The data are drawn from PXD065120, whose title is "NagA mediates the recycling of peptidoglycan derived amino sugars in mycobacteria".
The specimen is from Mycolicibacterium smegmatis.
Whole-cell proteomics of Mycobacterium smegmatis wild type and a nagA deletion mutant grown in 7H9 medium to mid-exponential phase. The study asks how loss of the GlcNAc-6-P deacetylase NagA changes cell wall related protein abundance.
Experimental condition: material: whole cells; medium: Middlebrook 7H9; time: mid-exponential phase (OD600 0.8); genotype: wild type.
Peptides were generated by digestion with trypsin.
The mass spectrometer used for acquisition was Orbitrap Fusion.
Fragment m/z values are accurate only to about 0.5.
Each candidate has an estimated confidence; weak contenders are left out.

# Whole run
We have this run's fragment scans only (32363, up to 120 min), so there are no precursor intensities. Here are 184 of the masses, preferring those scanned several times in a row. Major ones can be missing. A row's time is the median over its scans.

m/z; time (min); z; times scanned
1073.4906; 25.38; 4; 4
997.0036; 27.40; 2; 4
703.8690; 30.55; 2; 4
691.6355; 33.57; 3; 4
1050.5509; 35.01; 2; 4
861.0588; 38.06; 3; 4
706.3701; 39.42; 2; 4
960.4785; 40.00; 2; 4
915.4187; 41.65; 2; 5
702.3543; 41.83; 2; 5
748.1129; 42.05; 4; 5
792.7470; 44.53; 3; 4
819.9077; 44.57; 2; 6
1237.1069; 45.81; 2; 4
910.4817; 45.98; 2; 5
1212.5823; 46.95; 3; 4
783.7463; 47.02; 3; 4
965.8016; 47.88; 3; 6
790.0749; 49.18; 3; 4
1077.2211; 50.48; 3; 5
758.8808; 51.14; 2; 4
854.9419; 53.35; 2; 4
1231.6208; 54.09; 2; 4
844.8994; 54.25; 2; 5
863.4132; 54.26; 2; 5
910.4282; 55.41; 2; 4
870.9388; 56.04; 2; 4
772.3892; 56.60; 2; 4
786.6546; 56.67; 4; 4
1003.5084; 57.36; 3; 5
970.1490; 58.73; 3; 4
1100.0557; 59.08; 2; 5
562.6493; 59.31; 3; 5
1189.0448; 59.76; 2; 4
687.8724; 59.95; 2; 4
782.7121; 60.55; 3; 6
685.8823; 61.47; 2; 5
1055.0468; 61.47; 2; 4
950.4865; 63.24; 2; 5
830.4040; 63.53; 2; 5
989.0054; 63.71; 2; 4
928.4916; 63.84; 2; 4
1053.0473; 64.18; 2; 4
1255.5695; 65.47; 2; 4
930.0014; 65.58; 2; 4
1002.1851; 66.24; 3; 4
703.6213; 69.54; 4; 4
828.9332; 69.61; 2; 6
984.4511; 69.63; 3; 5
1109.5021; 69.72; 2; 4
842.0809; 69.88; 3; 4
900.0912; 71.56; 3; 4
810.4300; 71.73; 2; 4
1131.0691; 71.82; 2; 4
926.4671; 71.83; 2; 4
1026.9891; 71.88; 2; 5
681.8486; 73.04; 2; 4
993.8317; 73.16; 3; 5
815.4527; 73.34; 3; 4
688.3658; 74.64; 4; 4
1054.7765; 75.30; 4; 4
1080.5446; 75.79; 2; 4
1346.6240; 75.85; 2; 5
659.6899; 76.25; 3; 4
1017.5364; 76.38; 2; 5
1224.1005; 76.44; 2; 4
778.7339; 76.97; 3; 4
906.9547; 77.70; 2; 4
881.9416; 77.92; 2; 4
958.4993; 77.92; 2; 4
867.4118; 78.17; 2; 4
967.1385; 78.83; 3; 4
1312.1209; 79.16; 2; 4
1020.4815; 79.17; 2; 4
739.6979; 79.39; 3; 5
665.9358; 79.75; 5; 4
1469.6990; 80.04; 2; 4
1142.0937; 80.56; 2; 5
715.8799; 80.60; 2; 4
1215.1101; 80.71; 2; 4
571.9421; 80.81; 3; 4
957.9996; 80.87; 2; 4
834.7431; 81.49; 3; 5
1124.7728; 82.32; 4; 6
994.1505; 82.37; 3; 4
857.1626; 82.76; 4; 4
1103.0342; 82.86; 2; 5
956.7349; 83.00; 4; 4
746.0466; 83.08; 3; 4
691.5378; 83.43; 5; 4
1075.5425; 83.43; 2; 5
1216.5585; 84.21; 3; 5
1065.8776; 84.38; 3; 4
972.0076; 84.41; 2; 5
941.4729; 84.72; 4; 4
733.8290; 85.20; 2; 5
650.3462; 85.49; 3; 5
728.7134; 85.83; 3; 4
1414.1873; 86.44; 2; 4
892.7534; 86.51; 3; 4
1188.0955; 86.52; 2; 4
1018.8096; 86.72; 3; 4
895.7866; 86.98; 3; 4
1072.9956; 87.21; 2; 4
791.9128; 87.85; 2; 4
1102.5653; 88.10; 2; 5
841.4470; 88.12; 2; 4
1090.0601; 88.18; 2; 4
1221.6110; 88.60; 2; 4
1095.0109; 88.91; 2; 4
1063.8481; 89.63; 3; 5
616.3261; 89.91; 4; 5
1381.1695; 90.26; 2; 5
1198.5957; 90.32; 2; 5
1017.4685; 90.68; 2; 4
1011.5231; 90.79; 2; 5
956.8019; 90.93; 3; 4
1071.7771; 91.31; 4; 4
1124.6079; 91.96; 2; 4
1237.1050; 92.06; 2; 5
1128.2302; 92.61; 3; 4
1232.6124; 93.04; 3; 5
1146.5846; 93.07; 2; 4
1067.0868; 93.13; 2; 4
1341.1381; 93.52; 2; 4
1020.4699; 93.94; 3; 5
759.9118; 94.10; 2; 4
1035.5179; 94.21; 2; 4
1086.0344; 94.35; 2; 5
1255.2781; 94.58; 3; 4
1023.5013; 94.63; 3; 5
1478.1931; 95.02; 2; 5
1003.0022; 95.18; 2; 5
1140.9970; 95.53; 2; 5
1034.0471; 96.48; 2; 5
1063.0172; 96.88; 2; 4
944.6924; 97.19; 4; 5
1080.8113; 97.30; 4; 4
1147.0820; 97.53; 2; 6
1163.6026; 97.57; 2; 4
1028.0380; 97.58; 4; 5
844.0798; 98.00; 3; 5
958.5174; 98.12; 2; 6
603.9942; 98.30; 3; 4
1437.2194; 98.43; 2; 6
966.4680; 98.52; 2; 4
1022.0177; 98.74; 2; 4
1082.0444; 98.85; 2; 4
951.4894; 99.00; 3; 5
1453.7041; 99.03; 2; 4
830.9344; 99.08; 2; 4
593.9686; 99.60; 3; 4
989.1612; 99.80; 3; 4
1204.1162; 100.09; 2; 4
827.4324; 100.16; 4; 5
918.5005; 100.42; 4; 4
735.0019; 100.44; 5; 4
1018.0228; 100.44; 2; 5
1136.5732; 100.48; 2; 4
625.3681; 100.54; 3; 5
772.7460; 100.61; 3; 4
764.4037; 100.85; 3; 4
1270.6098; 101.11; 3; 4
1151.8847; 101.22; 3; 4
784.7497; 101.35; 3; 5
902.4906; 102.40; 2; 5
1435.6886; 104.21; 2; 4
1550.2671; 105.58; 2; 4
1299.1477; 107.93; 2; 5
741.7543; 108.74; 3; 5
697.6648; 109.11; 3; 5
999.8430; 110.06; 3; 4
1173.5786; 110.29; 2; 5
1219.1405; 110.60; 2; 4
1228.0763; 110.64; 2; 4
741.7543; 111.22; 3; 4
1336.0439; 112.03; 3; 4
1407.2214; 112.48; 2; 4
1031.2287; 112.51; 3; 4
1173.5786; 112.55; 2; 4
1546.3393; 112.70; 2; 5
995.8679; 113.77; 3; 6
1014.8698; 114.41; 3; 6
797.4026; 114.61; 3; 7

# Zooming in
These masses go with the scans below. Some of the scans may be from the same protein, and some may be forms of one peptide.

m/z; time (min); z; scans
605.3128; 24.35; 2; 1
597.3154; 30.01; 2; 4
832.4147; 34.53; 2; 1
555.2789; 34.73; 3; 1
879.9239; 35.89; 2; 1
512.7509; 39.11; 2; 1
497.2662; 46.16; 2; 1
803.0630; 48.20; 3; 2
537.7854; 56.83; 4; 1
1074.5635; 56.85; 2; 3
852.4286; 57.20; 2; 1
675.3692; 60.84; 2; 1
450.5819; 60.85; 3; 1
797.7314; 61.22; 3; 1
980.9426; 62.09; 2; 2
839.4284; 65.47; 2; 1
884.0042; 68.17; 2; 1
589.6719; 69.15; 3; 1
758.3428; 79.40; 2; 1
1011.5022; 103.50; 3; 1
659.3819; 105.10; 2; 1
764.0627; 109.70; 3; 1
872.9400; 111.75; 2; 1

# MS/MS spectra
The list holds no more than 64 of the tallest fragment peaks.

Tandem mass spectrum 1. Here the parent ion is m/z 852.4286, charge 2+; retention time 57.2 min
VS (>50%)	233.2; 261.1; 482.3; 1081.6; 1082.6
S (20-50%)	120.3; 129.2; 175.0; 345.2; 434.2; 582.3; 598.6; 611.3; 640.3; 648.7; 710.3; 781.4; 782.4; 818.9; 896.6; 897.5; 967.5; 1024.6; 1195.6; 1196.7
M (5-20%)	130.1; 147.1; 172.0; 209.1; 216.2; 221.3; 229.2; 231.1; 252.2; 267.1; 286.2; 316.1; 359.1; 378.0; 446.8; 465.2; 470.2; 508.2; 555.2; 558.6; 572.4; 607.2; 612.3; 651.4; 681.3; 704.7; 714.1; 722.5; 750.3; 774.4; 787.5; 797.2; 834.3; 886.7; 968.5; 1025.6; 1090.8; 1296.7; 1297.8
What each peak is: 175.0: y1 | 345.2: y3 | 482.3: y4 | 611.3: y5 | 710.3: y6 | 781.4: y7 | 896.6: y8 | 967.5: y9 | 1024.6: y10 | 1081.6: y11 | 1195.6: y12 | 598.6: y12++ | 1296.7: y13 | 648.7: y13++ | 722.5: y14++ | 261.1: b2 | 465.2: y4-NH3 | 233.2: a2 | 120.3: Imm-F | 897.5: y8 isotope | 968.5: y9 isotope | 1025.6: y10 isotope | 1082.6: y11 isotope | 1196.7: y12 isotope | 1297.8: y13 isotope
Call: IFFTNGGADAVEHAVR [high]
Source protein: Adenosylmethionine--8-amino-7-oxononanoate transaminase (MSMEG_2450, A0QV52)

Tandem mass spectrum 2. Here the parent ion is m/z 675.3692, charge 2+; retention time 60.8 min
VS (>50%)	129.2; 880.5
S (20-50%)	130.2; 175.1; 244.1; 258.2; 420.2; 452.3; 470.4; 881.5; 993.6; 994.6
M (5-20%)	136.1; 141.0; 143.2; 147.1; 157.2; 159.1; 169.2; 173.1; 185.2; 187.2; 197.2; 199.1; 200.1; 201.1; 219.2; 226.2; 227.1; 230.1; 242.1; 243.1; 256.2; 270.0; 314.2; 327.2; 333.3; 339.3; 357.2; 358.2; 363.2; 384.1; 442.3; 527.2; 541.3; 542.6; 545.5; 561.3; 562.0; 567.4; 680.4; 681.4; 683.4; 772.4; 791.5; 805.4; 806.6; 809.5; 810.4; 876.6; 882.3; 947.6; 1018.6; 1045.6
What each peak is: 147.1: y1 | 363.2: y3 | 420.2: y4 | 567.4: y5 | 680.4: y6 | 809.5: y7 | 880.5: y8 | 993.6: y9 | 561.3: y10++ | 357.2: b3 | 470.4: b4 | 541.3: b5 | 129.2: y1-H2O | 258.2: y2-H2O | 339.3: b3-H2O | 452.3: b4-H2O | 201.1: a2 | 442.3: a4 | 681.4: y6 isotope | 881.5: y8 isotope
Call: LDKLAELFGSEK [high]
Source protein: Ribosome-binding ATPase YchF (ychF, A0R2T0)

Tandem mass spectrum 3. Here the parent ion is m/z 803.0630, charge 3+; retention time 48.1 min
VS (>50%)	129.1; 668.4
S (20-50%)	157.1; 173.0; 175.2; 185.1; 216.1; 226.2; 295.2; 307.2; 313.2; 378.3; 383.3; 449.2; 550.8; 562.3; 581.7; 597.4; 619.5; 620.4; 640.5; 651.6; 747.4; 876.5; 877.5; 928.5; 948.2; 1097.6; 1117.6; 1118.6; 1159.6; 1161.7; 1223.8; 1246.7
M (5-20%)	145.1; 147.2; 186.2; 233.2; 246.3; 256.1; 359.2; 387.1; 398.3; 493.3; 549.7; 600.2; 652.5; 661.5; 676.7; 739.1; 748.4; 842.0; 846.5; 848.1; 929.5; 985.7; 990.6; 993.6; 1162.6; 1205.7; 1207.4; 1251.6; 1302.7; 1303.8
What each peak is: 147.2: y1 | 307.2: y2 | 378.3: y3 | 449.2: y4 | 562.3: y5 | 661.5: y6 | 846.5: y8 | 993.6: y9 | 1161.7: y11 | 581.7: y11++ | 387.1: b3 | 597.4: b5 | 383.3: b7++ | 928.5: b8 | 985.7: b9 | 493.3: b9++ | 1159.6: b11 | 1246.7: b12 | 129.1: y1-H2O | 747.4: b7-H2O | 359.2: a3 | 668.4: b6 or y13++ | 929.5: b8 isotope | 1162.6: y11 isotope
Call: TREPLAPYGSSSPAM[Oxidation]NAVIAAC[Carbamidomethyl]K [high]
Source protein: Adenosylmethionine--8-amino-7-oxononanoate transaminase (MSMEG_2450, A0QV52)

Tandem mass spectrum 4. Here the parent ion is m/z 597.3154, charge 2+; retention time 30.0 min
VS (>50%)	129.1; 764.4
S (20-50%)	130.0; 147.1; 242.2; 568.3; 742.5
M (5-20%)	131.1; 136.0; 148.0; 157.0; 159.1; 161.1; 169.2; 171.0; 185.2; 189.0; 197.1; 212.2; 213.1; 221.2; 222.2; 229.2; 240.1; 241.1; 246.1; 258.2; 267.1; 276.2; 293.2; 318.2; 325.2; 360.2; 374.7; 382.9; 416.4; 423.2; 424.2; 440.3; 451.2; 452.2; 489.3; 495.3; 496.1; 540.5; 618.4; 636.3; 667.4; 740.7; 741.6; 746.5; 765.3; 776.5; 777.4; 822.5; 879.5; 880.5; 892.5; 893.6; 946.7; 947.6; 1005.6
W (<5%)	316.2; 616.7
What each peak is: 147.1: y1 | 276.2: y2 | 568.3: y4 | 667.4: y5 | 764.4: y6 | 892.5: y7 | 1005.6: y8 | 189.0: b2 | 129.1: y1-H2O | 258.2: y2-H2O | 325.2: y5-H2O++ | 746.5: y6-H2O | 171.0: b2-H2O | 161.1: a2 | 136.0: Imm-Y | 765.3: y6 isotope | 893.6: y7 isotope
Call: GMLKPVYEEK [high]
Source protein: Translation initiation factor IF-2 (infB, I7FJV9)

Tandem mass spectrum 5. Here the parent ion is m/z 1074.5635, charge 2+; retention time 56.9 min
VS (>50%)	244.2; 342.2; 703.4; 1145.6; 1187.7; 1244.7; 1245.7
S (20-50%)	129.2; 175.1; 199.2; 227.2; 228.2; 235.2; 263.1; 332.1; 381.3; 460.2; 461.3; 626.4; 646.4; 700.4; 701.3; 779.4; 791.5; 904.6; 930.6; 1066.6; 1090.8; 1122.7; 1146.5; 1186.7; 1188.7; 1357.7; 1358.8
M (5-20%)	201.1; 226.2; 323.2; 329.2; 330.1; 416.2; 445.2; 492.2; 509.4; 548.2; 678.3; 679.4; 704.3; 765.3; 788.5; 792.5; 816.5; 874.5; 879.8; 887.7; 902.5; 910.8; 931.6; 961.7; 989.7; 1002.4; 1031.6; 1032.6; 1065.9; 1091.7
What each peak is: 244.2: y2 | 381.3: y3 | 509.4: y4 | 646.4: y5 | 703.4: y6 | 816.5: y7 | 930.6: y8 | 1031.6: y9 | 1145.6: y10 | 1244.7: y11 | 1357.7: y12 | 961.7: y17++ | 227.2: b2 | 342.2: b3 | 791.5: b7 | 904.6: b8 | 129.2: y1-H2O | 226.2: y2-H2O | 492.2: y4-NH3 | 199.2: a2 | 1065.9: p-H2O++ | 704.3: y6 isotope | 792.5: b7 isotope | 931.6: y8 isotope | 1146.5: y10 isotope | 1245.7: y11 isotope
Call: LLDFSSQLVNTNIGHQHPK [high]
Source protein: Adenosylmethionine--8-amino-7-oxononanoate transaminase (MSMEG_2450, A0QV52)

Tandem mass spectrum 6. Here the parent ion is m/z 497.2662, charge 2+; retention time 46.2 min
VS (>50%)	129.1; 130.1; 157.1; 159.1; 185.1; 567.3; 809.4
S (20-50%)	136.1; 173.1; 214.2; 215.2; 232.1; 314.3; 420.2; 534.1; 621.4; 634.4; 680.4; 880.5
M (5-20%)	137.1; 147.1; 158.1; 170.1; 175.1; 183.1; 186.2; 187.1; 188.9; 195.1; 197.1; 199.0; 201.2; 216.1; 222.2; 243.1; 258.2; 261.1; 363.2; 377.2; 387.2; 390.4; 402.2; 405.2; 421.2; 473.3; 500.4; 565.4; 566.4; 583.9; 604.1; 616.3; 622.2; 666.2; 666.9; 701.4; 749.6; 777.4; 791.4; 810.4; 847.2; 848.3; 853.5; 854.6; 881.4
Against scan 2, this peptide measures about 356.21 Da lighter. Recurring here: scan 2's y1, y3, y4, y5, y6, y7 and y8. Moved by the same mass: scan 2's b5 to 185.1 (b2 here).
What each peak is: 147.1: y1 | 363.2: y3 | 420.2: y4 | 567.3: y5 | 680.4: y6 | 809.4: y7 | 405.2: y7++ | 880.5: y8 | 185.1: b2 | 314.3: b3 | 129.1: y1-H2O | 258.2: y2-H2O | 402.2: y4-H2O | 791.4: y7-H2O | 157.1: a2 | 421.2: y4 isotope | 810.4: y7 isotope | 881.4: y8 isotope
Call: LAELFGSEK [high]
Source protein: Ribosome-binding ATPase YchF (ychF, A0R2T0)

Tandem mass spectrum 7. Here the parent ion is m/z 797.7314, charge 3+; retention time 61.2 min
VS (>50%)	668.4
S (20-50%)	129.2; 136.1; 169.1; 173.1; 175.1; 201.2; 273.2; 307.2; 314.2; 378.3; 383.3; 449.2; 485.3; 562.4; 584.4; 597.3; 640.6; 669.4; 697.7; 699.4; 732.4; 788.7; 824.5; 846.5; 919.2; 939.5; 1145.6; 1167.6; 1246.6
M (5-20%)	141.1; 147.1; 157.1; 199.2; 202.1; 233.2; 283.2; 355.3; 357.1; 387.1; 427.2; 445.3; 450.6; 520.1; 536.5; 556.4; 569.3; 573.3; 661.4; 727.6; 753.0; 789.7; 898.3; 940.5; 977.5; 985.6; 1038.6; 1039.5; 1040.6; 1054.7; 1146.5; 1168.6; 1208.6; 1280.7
Compared with scan 3, the neutral mass is about 15.99 Da lighter. The peaks in common include that scan's b12, y1, y2, y3, y4, y5, y6 and y8. Moved by the same mass, divided by the ion's charge: scan 3's y9 to 977.5, y11++ to 573.3.
What each peak is: 147.1: y1 | 307.2: y2 | 378.3: y3 | 449.2: y4 | 562.4: y5 | 661.4: y6 | 732.4: y7 | 846.5: y8 | 977.5: y9 | 573.3: y11++ | 387.1: b3 | 597.3: b5 | 668.4: b6 | 383.3: b7++ | 985.6: b9 | 1246.6: b12 | 1145.6: y11 or y22++ | 136.1: Imm-Y | 669.4: b6 isotope
Call: TREPLAPYGSSSPAMNAVIAAC[Carbamidomethyl]K [high]
Source protein: Adenosylmethionine--8-amino-7-oxononanoate transaminase (MSMEG_2450, A0QV52)

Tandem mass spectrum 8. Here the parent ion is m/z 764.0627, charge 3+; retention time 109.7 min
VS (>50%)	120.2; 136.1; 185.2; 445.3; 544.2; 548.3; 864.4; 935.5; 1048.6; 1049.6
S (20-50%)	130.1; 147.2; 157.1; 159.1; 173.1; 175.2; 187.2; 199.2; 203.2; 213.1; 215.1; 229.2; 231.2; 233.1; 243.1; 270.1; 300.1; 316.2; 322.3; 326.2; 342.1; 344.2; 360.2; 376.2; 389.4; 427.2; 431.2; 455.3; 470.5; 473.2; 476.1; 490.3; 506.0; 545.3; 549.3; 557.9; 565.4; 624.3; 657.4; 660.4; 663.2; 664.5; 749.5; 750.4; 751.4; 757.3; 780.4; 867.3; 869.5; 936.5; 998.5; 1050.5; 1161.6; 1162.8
What each peak is: 147.2: y1 | 389.4: y3 | 490.3: y4 | 749.5: y6 | 864.4: y7 | 935.5: y8 | 1048.6: y9 | 1161.6: y10 | 203.2: b2 | 316.2: b3 | 445.3: b4 | 544.2: b5 | 657.4: b6 | 565.4: b10++ | 130.1: y1-NH3 | 427.2: b4-H2O | 869.5: b8-H2O | 998.5: b9-H2O | 175.2: a2 | 545.3: b5 isotope | 936.5: y8 isotope | 1049.6: y9 isotope | 1162.8: y10 isotope
Call: SDIEVIETELILADMQTLEK [high]
Source protein: Ribosome-binding ATPase YchF (ychF, A0R2T0)

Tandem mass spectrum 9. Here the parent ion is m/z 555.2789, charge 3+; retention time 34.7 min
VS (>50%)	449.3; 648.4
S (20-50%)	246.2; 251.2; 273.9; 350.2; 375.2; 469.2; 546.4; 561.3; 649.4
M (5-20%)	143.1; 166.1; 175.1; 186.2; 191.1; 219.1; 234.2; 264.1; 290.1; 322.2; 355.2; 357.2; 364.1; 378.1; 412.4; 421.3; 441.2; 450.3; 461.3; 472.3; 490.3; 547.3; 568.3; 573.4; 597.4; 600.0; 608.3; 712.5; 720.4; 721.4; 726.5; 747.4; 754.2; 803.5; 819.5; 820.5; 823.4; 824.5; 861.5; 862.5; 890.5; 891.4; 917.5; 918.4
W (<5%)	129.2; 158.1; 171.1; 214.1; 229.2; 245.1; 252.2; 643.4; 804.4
What each peak is: 175.1: y1 | 246.2: y2 | 375.2: y3 | 490.3: y4 | 561.3: y5 | 648.4: y6 | 747.4: y7 | 861.5: y8 | 608.3: y11++ | 251.2: b2 | 350.2: b3 | 449.3: b4 | 546.4: b5 | 273.9: b5++ | 643.4: b6 | 803.5: b7 | 917.5: b8 | 158.1: y1-NH3 | 229.2: y2-NH3 | 357.2: y3-H2O | 472.3: y4-H2O | 421.3: a4 | 322.2: b6++ or a3 | 450.3: b4 isotope | 547.3: b5 isotope | 649.4: y6 isotope | 804.4: b7 isotope | 862.5: y8 isotope | 918.4: b8 isotope
Call: IHVVPPC[Carbamidomethyl]NVSADEAR [high]
Source protein: Adenosylmethionine--8-amino-7-oxononanoate transaminase (MSMEG_2450, A0QV52)

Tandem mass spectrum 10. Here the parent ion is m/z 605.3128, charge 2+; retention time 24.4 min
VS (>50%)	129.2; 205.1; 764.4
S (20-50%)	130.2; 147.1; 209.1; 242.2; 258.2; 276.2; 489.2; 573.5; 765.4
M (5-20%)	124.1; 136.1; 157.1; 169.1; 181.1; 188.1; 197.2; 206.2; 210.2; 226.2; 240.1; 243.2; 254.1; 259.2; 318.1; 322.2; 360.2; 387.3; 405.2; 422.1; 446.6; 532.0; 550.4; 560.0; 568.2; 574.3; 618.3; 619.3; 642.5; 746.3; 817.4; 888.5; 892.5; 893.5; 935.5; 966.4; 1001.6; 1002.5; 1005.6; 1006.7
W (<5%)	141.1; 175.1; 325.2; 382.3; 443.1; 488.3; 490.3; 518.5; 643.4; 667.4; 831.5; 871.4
Against scan 4, this peptide measures about 15.99 Da heavier. Recurring here: that scan's y1, y2, y4, y5, y6, y7 and y8. Moved by the same mass: that scan's b2 to 205.1.
What each peak is: 147.1: y1 | 276.2: y2 | 405.2: y3 | 568.2: y4 | 667.4: y5 | 764.4: y6 | 892.5: y7 | 1005.6: y8 | 205.1: b2 | 318.1: b3 | 642.5: b6 | 129.2: y1-H2O | 258.2: y2-H2O | 387.3: y3-H2O | 746.3: y6-H2O | 136.1: Imm-Y | 765.4: y6 isotope
Call: GM[Oxidation]LKPVYEEK [high]
Source protein: Translation initiation factor IF-2 (infB, I7FJV9)

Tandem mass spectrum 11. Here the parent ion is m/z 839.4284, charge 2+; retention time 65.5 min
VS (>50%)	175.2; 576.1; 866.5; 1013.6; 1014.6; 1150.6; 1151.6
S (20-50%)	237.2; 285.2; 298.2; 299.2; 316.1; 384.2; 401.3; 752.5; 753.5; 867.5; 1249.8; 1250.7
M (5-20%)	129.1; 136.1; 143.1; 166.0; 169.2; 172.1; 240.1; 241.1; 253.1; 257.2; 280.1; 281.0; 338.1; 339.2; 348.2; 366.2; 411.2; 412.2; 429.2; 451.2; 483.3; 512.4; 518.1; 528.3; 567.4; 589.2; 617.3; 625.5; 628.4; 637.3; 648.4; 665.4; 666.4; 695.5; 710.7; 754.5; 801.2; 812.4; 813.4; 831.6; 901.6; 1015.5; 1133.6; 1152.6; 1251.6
What each peak is: 175.2: y1 | 338.1: y2 | 451.2: y3 | 695.5: y5 | 752.5: y6 | 866.5: y7 | 1013.6: y8 | 1150.6: y9 | 576.1: y9++ | 1249.8: y10 | 625.5: y10++ | 710.7: y12++ | 172.1: b2 | 316.1: b4 | 429.2: b5 | 528.3: b6 | 665.4: b7 | 812.4: b8 | 1133.6: y9-NH3 | 298.2: b4-H2O | 299.2: b4-NH3 | 411.2: b5-H2O | 412.2: b5-NH3 | 648.4: b7-NH3 | 401.3: a5 | 637.3: a7 | 136.1: Imm-Y | 1014.6: y8 isotope | 1151.6: y9 isotope
Call: GNSGIVHFNGPFLYR [high]
Source protein: Adenosylmethionine--8-amino-7-oxononanoate transaminase (MSMEG_2450, A0QV52)

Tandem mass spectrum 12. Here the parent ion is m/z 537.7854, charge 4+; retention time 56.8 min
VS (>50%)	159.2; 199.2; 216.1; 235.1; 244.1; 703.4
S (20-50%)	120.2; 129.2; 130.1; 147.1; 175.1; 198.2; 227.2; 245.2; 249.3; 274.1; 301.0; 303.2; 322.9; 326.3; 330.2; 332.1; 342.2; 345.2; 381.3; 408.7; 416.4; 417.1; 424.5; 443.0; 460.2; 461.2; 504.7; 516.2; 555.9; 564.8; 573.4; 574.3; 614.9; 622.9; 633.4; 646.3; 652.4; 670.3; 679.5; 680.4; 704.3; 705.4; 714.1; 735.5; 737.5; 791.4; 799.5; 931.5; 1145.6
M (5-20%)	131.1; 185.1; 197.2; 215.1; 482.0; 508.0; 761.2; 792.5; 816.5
Same neutral mass as scan 5, in a different charge state and at about the same time. Shared peaks include that scan's b3, b7, y2, y3, y5, y6, y7 and y10.
What each peak is: 147.1: y1 | 244.1: y2 | 381.3: y3 | 646.3: y5 | 703.4: y6 | 816.5: y7 | 408.7: y7++ | 516.2: y9++ | 1145.6: y10 | 573.4: y10++ | 622.9: y11++ | 679.5: y12++ | 227.2: b2 | 342.2: b3 | 791.4: b7 | 129.2: y1-H2O | 799.5: y7-NH3 | 199.2: a2 | 120.2: Imm-F | 704.3: y6 isotope | 792.5: b7 isotope
Call: LLDFSSQLVNTNIGHQHPK [high]
Source protein: Adenosylmethionine--8-amino-7-oxononanoate transaminase (MSMEG_2450, A0QV52)

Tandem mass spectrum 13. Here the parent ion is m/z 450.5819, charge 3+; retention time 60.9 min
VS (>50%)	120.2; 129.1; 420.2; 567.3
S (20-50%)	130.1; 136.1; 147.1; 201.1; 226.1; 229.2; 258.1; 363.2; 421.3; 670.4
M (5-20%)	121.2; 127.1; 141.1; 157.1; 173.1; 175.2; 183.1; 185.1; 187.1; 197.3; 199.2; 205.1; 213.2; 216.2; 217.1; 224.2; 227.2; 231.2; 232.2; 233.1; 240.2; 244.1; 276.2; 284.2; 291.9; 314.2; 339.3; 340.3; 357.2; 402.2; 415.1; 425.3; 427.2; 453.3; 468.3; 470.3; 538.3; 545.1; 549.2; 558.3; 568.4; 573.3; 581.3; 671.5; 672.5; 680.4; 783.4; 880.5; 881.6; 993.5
Same neutral mass as scan 2, at another charge and at about the same time. Shared peaks include that scan's b4, y1, y3, y4, y5, y6, y8 and y9.
What each peak is: 147.1: y1 | 276.2: y2 | 363.2: y3 | 420.2: y4 | 567.3: y5 | 284.2: y5++ | 680.4: y6 | 880.5: y8 | 993.5: y9 | 229.2: b2 | 357.2: b3 | 470.3: b4 | 670.4: b6 | 783.4: b7 | 538.3: b10++ | 129.1: y1-H2O | 258.1: y2-H2O | 402.2: y4-H2O | 453.3: b4-NH3 | 201.1: a2 | 120.2: Imm-F | 421.3: y4 isotope | 568.4: y5 isotope | 671.5: b6 isotope | 881.6: y8 isotope
Call: LDKLAELFGSEK [high]
Source protein: Ribosome-binding ATPase YchF (ychF, A0R2T0)

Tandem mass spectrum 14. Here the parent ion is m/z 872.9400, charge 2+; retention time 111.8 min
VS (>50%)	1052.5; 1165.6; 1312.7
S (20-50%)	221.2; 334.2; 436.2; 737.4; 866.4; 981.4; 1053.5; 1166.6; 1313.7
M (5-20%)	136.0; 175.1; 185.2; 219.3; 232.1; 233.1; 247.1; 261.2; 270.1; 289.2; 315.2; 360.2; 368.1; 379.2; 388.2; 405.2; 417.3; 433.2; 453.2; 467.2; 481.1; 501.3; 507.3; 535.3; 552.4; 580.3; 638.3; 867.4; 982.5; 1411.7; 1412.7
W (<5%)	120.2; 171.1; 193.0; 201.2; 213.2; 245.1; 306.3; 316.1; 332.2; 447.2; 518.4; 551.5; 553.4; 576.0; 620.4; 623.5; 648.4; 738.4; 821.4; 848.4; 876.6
What each peak is: 175.1: y1 | 232.1: y2 | 379.2: y3 | 436.2: y4 | 507.3: y5 | 638.3: y6 | 737.4: y7 | 866.4: y8 | 981.4: y9 | 1052.5: y10 | 1165.6: y11 | 1312.7: y12 | 1411.7: y13 | 221.2: b2 | 334.2: b3 | 433.2: b4 | 580.3: b5 | 620.4: y6-H2O | 848.4: y8-H2O | 193.0: a2 | 306.3: a3 | 405.2: a4 | 552.4: a5 | 120.2: Imm-F | 738.4: y7 isotope | 867.4: y8 isotope | 982.5: y9 isotope | 1053.5: y10 isotope | 1166.6: y11 isotope | 1313.7: y12 isotope | 1412.7: y13 isotope
Call: YGIVFIADEVMAGFGR [high]
Source protein: Adenosylmethionine--8-amino-7-oxononanoate transaminase (MSMEG_2450, A0QV52)

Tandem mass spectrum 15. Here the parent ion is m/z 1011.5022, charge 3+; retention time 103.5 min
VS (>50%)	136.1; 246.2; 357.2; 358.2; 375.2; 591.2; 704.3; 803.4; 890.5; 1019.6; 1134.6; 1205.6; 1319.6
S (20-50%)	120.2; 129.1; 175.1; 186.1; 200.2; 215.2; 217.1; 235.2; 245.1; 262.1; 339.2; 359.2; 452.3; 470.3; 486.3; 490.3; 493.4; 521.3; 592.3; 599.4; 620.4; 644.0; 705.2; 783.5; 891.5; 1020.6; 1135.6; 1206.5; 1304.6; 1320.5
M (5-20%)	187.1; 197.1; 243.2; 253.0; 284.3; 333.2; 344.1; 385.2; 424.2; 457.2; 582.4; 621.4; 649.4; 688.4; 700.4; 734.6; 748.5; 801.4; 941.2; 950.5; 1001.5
What each peak is: 175.1: y1 | 246.2: y2 | 375.2: y3 | 490.3: y4 | 591.2: y5 | 704.3: y6 | 803.4: y7 | 890.5: y8 | 1019.6: y9 | 1134.6: y10 | 1205.6: y11 | 1319.6: y12 | 783.5: y14++ | 243.2: b2 | 357.2: b3 | 470.3: b4 | 1304.6: b11 | 734.6: b12++ | 950.5: b16++ | 1001.5: y9-H2O | 339.2: b3-H2O | 452.3: b4-H2O | 599.4: b5-H2O | 700.4: b6-H2O | 801.4: b7-H2O | 941.2: b16-H2O++ | 215.2: a2 | 120.2: Imm-F | 136.1: Imm-Y | 592.3: y5 isotope | 705.2: y6 isotope | 891.5: y8 isotope | 1020.6: y9 isotope | 1135.6: y10 isotope | 1206.5: y11 isotope | 1320.5: y12 isotope
Call: ELNLM[Oxidation]TTKPFLYVFNADESVLTDEAR [high]
Source protein: Ribosome-binding ATPase YchF (ychF, A0R2T0)

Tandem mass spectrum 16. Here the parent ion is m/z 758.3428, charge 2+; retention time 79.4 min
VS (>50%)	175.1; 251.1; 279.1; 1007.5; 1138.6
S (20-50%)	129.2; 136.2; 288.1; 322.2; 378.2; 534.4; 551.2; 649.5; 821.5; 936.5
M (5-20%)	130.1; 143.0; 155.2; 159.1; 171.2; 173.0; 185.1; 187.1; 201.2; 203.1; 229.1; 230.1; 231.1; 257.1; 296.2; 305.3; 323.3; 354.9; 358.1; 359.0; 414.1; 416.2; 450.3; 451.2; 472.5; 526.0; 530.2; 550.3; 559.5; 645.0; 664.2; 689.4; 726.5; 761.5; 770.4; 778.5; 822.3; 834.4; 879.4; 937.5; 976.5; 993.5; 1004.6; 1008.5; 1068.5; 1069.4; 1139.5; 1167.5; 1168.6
What each peak is: 175.1: y1 | 322.2: y2 | 451.2: y3 | 550.3: y4 | 649.5: y5 | 821.5: y7 | 936.5: y8 | 1007.5: y9 | 1138.6: y10 | 279.1: b2 | 378.2: b3 | 251.1: a2 | 136.2: Imm-Y | 937.5: y8 isotope | 1008.5: y9 isotope | 1139.5: y10 isotope
Call: DYVMADGDVVEFR [high]
Source protein: Ribosome-binding ATPase YchF (ychF, A0R2T0)

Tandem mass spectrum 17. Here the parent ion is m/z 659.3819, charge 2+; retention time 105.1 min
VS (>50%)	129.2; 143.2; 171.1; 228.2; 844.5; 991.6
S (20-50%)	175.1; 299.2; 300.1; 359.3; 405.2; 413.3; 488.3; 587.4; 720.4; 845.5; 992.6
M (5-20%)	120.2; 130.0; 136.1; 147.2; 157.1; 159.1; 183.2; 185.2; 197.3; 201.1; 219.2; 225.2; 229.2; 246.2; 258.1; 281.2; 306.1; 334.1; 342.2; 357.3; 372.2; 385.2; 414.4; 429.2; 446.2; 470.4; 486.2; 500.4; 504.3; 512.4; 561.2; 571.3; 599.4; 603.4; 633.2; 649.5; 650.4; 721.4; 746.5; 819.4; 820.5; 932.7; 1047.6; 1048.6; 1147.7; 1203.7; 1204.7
What each peak is: 147.2: y1 | 246.2: y2 | 359.3: y3 | 488.3: y4 | 587.4: y5 | 844.5: y7 | 991.6: y8 | 1147.7: y10 | 171.1: b2 | 228.2: b3 | 129.2: y1-H2O | 342.2: y3-NH3 | 470.4: y4-H2O | 143.2: a2 | 299.2: a4 | 446.2: a5 | 120.2: Imm-F | 159.1: Imm-W | 845.5: y7 isotope | 992.6: y8 isotope
Call: GLGVFWAVELVK [high]
Source protein: Adenosylmethionine--8-amino-7-oxononanoate transaminase (MSMEG_2450, A0QV52)

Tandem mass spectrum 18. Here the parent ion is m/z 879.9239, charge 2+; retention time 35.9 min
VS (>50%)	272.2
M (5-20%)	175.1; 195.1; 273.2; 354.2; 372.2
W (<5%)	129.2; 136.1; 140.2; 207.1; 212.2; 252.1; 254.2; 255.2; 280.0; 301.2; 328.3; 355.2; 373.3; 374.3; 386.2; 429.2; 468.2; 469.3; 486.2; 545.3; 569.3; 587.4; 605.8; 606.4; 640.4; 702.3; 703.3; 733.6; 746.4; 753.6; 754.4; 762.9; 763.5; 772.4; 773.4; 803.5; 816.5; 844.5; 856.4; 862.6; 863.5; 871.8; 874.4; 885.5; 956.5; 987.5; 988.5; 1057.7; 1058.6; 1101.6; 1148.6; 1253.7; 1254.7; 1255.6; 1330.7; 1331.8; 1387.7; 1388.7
What each peak is: 175.1: y1 | 272.2: y2 | 545.3: y5 | 772.4: y7 | 1057.7: y10 | 1387.7: y14 | 762.9: y15++ | 372.2: b3 | 429.2: b4 | 587.4: b6 | 702.3: b7 | 874.4: b9 | 987.5: b10 | 1101.6: b11 | 254.2: y2-H2O | 255.2: y2-NH3 | 354.2: b3-H2O | 468.2: b5-H2O | 355.2: b3-H2O isotope | 373.3: b3 isotope | 703.3: b7 isotope | 1058.6: y10 isotope | 1388.7: y14 isotope
Call: AYHGGTDTAINLTGDPR [high]
Source protein: Adenosylmethionine--8-amino-7-oxononanoate transaminase (MSMEG_2450, A0QV52)

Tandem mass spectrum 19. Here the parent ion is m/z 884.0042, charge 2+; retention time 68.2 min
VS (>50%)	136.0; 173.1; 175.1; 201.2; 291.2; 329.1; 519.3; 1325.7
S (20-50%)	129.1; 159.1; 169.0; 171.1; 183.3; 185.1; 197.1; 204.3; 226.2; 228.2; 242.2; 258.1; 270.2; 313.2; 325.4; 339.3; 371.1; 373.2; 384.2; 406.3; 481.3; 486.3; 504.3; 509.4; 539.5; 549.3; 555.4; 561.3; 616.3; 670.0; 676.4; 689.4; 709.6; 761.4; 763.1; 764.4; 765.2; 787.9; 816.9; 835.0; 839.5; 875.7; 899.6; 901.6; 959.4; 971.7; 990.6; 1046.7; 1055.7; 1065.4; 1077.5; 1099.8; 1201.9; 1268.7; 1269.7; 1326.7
What each peak is: 204.3: y2 | 291.2: y3 | 406.3: y4 | 519.3: y5 | 689.4: y7 | 959.4: y10 | 226.2: b2 | 325.4: b3 | 709.6: b7 | 129.1: y1-H2O | 549.3: b5-H2O
Call: KPVLEAAVAAQAVLDSGK [high]
Source protein: Ribosome-binding ATPase YchF (ychF, A0R2T0)

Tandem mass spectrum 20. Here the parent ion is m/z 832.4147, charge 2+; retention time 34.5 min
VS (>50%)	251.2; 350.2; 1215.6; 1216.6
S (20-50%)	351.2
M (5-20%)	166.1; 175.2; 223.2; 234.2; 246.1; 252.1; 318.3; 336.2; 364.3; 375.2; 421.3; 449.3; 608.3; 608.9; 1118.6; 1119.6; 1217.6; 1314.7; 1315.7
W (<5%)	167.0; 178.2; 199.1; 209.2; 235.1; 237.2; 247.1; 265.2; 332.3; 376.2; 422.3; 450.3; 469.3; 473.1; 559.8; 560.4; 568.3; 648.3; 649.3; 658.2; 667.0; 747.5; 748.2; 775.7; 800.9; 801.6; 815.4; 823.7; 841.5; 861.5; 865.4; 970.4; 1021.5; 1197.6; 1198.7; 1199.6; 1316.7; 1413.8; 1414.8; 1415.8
Same neutral mass as scan 9, in a different charge state and at about the same time. Recurring here: scan 9's b4, y1, y2, y3, y6, y7, y8 and y11++.
What each peak is: 175.2: y1 | 246.1: y2 | 375.2: y3 | 648.3: y6 | 747.5: y7 | 861.5: y8 | 1021.5: y9 | 1118.6: y10 | 559.8: y10++ | 1215.6: y11 | 608.3: y11++ | 1314.7: y12 | 1413.8: y13 | 251.2: b2 | 350.2: b3 | 449.3: b4 | 1197.6: y11-H2O | 1198.7: y11-NH3 | 234.2: b2-NH3 | 332.3: b3-H2O | 223.2: a2 | 421.3: a4 | 351.2: b3 isotope | 376.2: y3 isotope | 450.3: b4 isotope | 1119.6: y10 isotope | 1199.6: y11-NH3 isotope | 1216.6: y11 isotope | 1315.7: y12 isotope
Call: IHVVPPC[Carbamidomethyl]NVSADEAR [high]
Source protein: Adenosylmethionine--8-amino-7-oxononanoate transaminase (MSMEG_2450, A0QV52)

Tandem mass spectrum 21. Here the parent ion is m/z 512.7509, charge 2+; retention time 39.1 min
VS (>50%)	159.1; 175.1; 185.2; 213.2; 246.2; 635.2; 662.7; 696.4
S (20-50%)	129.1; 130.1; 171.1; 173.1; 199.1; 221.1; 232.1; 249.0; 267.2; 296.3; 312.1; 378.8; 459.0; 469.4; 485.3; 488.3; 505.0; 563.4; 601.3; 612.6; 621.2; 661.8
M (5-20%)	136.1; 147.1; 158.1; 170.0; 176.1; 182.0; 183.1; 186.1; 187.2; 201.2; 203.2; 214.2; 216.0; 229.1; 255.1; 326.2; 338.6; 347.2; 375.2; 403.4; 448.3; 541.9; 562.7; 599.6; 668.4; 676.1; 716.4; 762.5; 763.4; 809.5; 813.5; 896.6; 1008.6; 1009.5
What each peak is: 147.1: y1 | 347.2: y3 | 696.4: y6 | 809.5: y7 | 896.6: y8 | 129.1: b2 | 216.0: b3
Call: GASLSDFAEK [medium]
Source protein: Translation initiation factor IF-2 (infB, I7FJV9), if the peptide is right

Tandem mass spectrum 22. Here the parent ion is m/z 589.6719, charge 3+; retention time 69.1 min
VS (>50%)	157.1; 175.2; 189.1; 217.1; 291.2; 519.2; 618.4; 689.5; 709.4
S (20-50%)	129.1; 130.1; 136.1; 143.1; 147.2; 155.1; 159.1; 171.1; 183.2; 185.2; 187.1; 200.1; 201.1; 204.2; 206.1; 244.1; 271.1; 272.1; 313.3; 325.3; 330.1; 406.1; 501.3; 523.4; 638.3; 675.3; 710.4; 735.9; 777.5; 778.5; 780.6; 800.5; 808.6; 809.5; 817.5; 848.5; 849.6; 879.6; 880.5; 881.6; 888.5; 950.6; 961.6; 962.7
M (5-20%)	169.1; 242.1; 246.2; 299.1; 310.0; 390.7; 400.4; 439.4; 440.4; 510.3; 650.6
The same neutral mass as scan 19, at another charge. Recurring here: scan 19's b3, b7, y2, y3, y4, y5 and y7.
What each peak is: 147.2: y1 | 204.2: y2 | 291.2: y3 | 406.1: y4 | 519.2: y5 | 618.4: y6 | 689.5: y7 | 817.5: y8 | 888.5: y9 | 325.3: b3 | 638.3: b6 | 709.4: b7 | 808.6: b8 | 879.6: b9 | 950.6: b10 | 129.1: y1-H2O | 501.3: y5-H2O | 710.4: b7 isotope | 880.5: b9 isotope
Call: KPVLEAAVAAQAVLDSGK [high]
Source protein: Ribosome-binding ATPase YchF (ychF, A0R2T0)

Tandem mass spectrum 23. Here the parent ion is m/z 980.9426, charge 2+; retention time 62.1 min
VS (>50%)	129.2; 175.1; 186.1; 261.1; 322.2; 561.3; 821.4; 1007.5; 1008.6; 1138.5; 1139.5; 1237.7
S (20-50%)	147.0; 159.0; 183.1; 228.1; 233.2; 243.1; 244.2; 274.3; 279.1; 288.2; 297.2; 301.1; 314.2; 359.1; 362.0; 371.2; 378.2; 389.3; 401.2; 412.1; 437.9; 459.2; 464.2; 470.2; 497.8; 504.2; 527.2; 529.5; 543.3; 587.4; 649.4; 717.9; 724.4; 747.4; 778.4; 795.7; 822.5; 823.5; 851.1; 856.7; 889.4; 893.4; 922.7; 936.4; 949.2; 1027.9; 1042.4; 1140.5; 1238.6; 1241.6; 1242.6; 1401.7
Against scan 16, the neutral mass is about 445.20 Da heavier. Recurring here: that scan's y1, y2, y5, y7, y9 and y10. Moved by the same mass: scan 16's b2 to 724.4 (b6 here).
What each peak is: 175.1: y1 | 322.2: y2 | 649.4: y5 | 821.4: y7 | 1007.5: y9 | 1138.5: y10 | 1237.7: y11 | 851.1: y15++ | 261.1: b2 | 561.3: b5 | 724.4: b6 | 1140.5: b10 | 243.1: b2-H2O | 301.1: b3-NH3 | 543.3: b5-H2O | 233.2: a2 | 504.2: y9++ or b9-H2O++ | 936.4: y8 or b8-H2O | 822.5: y7 isotope | 1139.5: y10 isotope | 1238.6: y11 isotope
Call: MEGKDYVMADGDVVEFR [high]
Source protein: Ribosome-binding ATPase YchF (ychF, A0R2T0)

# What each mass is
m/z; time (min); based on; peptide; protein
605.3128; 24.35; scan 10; GM[Oxidation]LKPVYEEK; infB
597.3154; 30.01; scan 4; GMLKPVYEEK; infB
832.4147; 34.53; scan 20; IHVVPPC[Carbamidomethyl]NVSADEAR; Adenosylmethionine--8-amino-7-oxononanoate transaminase (A0QV52)
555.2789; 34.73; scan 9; IHVVPPC[Carbamidomethyl]NVSADEAR; Adenosylmethionine--8-amino-7-oxononanoate transaminase (A0QV52)
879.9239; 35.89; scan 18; AYHGGTDTAINLTGDPR; Adenosylmethionine--8-amino-7-oxononanoate transaminase (A0QV52)
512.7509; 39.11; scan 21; GASLSDFAEK (uncertain); infB, if the peptide is right
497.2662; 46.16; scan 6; LAELFGSEK; ychF
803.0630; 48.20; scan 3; TREPLAPYGSSSPAM[Oxidation]NAVIAAC[Carbamidomethyl]K; Adenosylmethionine--8-amino-7-oxononanoate transaminase (A0QV52)
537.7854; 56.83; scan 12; LLDFSSQLVNTNIGHQHPK; Adenosylmethionine--8-amino-7-oxononanoate transaminase (A0QV52)
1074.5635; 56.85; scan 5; LLDFSSQLVNTNIGHQHPK; Adenosylmethionine--8-amino-7-oxononanoate transaminase (A0QV52)
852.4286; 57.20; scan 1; IFFTNGGADAVEHAVR; Adenosylmethionine--8-amino-7-oxononanoate transaminase (A0QV52)
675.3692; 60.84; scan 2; LDKLAELFGSEK; ychF
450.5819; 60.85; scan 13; LDKLAELFGSEK; ychF
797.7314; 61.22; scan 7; TREPLAPYGSSSPAMNAVIAAC[Carbamidomethyl]K; Adenosylmethionine--8-amino-7-oxononanoate transaminase (A0QV52)
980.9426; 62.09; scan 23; MEGKDYVMADGDVVEFR; ychF
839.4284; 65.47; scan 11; GNSGIVHFNGPFLYR; Adenosylmethionine--8-amino-7-oxononanoate transaminase (A0QV52)
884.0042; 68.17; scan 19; KPVLEAAVAAQAVLDSGK; ychF
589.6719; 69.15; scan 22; KPVLEAAVAAQAVLDSGK; ychF
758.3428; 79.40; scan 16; DYVMADGDVVEFR; ychF
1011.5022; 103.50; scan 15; ELNLM[Oxidation]TTKPFLYVFNADESVLTDEAR; ychF
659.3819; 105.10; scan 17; GLGVFWAVELVK; Adenosylmethionine--8-amino-7-oxononanoate transaminase (A0QV52)
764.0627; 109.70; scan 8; SDIEVIETELILADMQTLEK; ychF
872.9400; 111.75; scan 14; YGIVFIADEVMAGFGR; Adenosylmethionine--8-amino-7-oxononanoate transaminase (A0QV52)

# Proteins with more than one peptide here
- Scans 1, 3, 5, 7, 9, 11, 12, 14, 17, 18 and 20: 8 peptides of Adenosylmethionine--8-amino-7-oxononanoate transaminase (MSMEG_2450, A0QV52). These scans cover residues 65-83, 125-140, 157-173, 180-194, 257-272, 379-390, 394-416 and 429-443 of its 461 residues.
- Scans 2, 6, 8, 13, 15, 16, 19, 22 and 23: 7 peptides of Ribosome-binding ATPase YchF (ychF, A0R2T0). These scans cover residues 51-62, 123-142, 158-175, 193-218 and 342-358 of its 368 residues.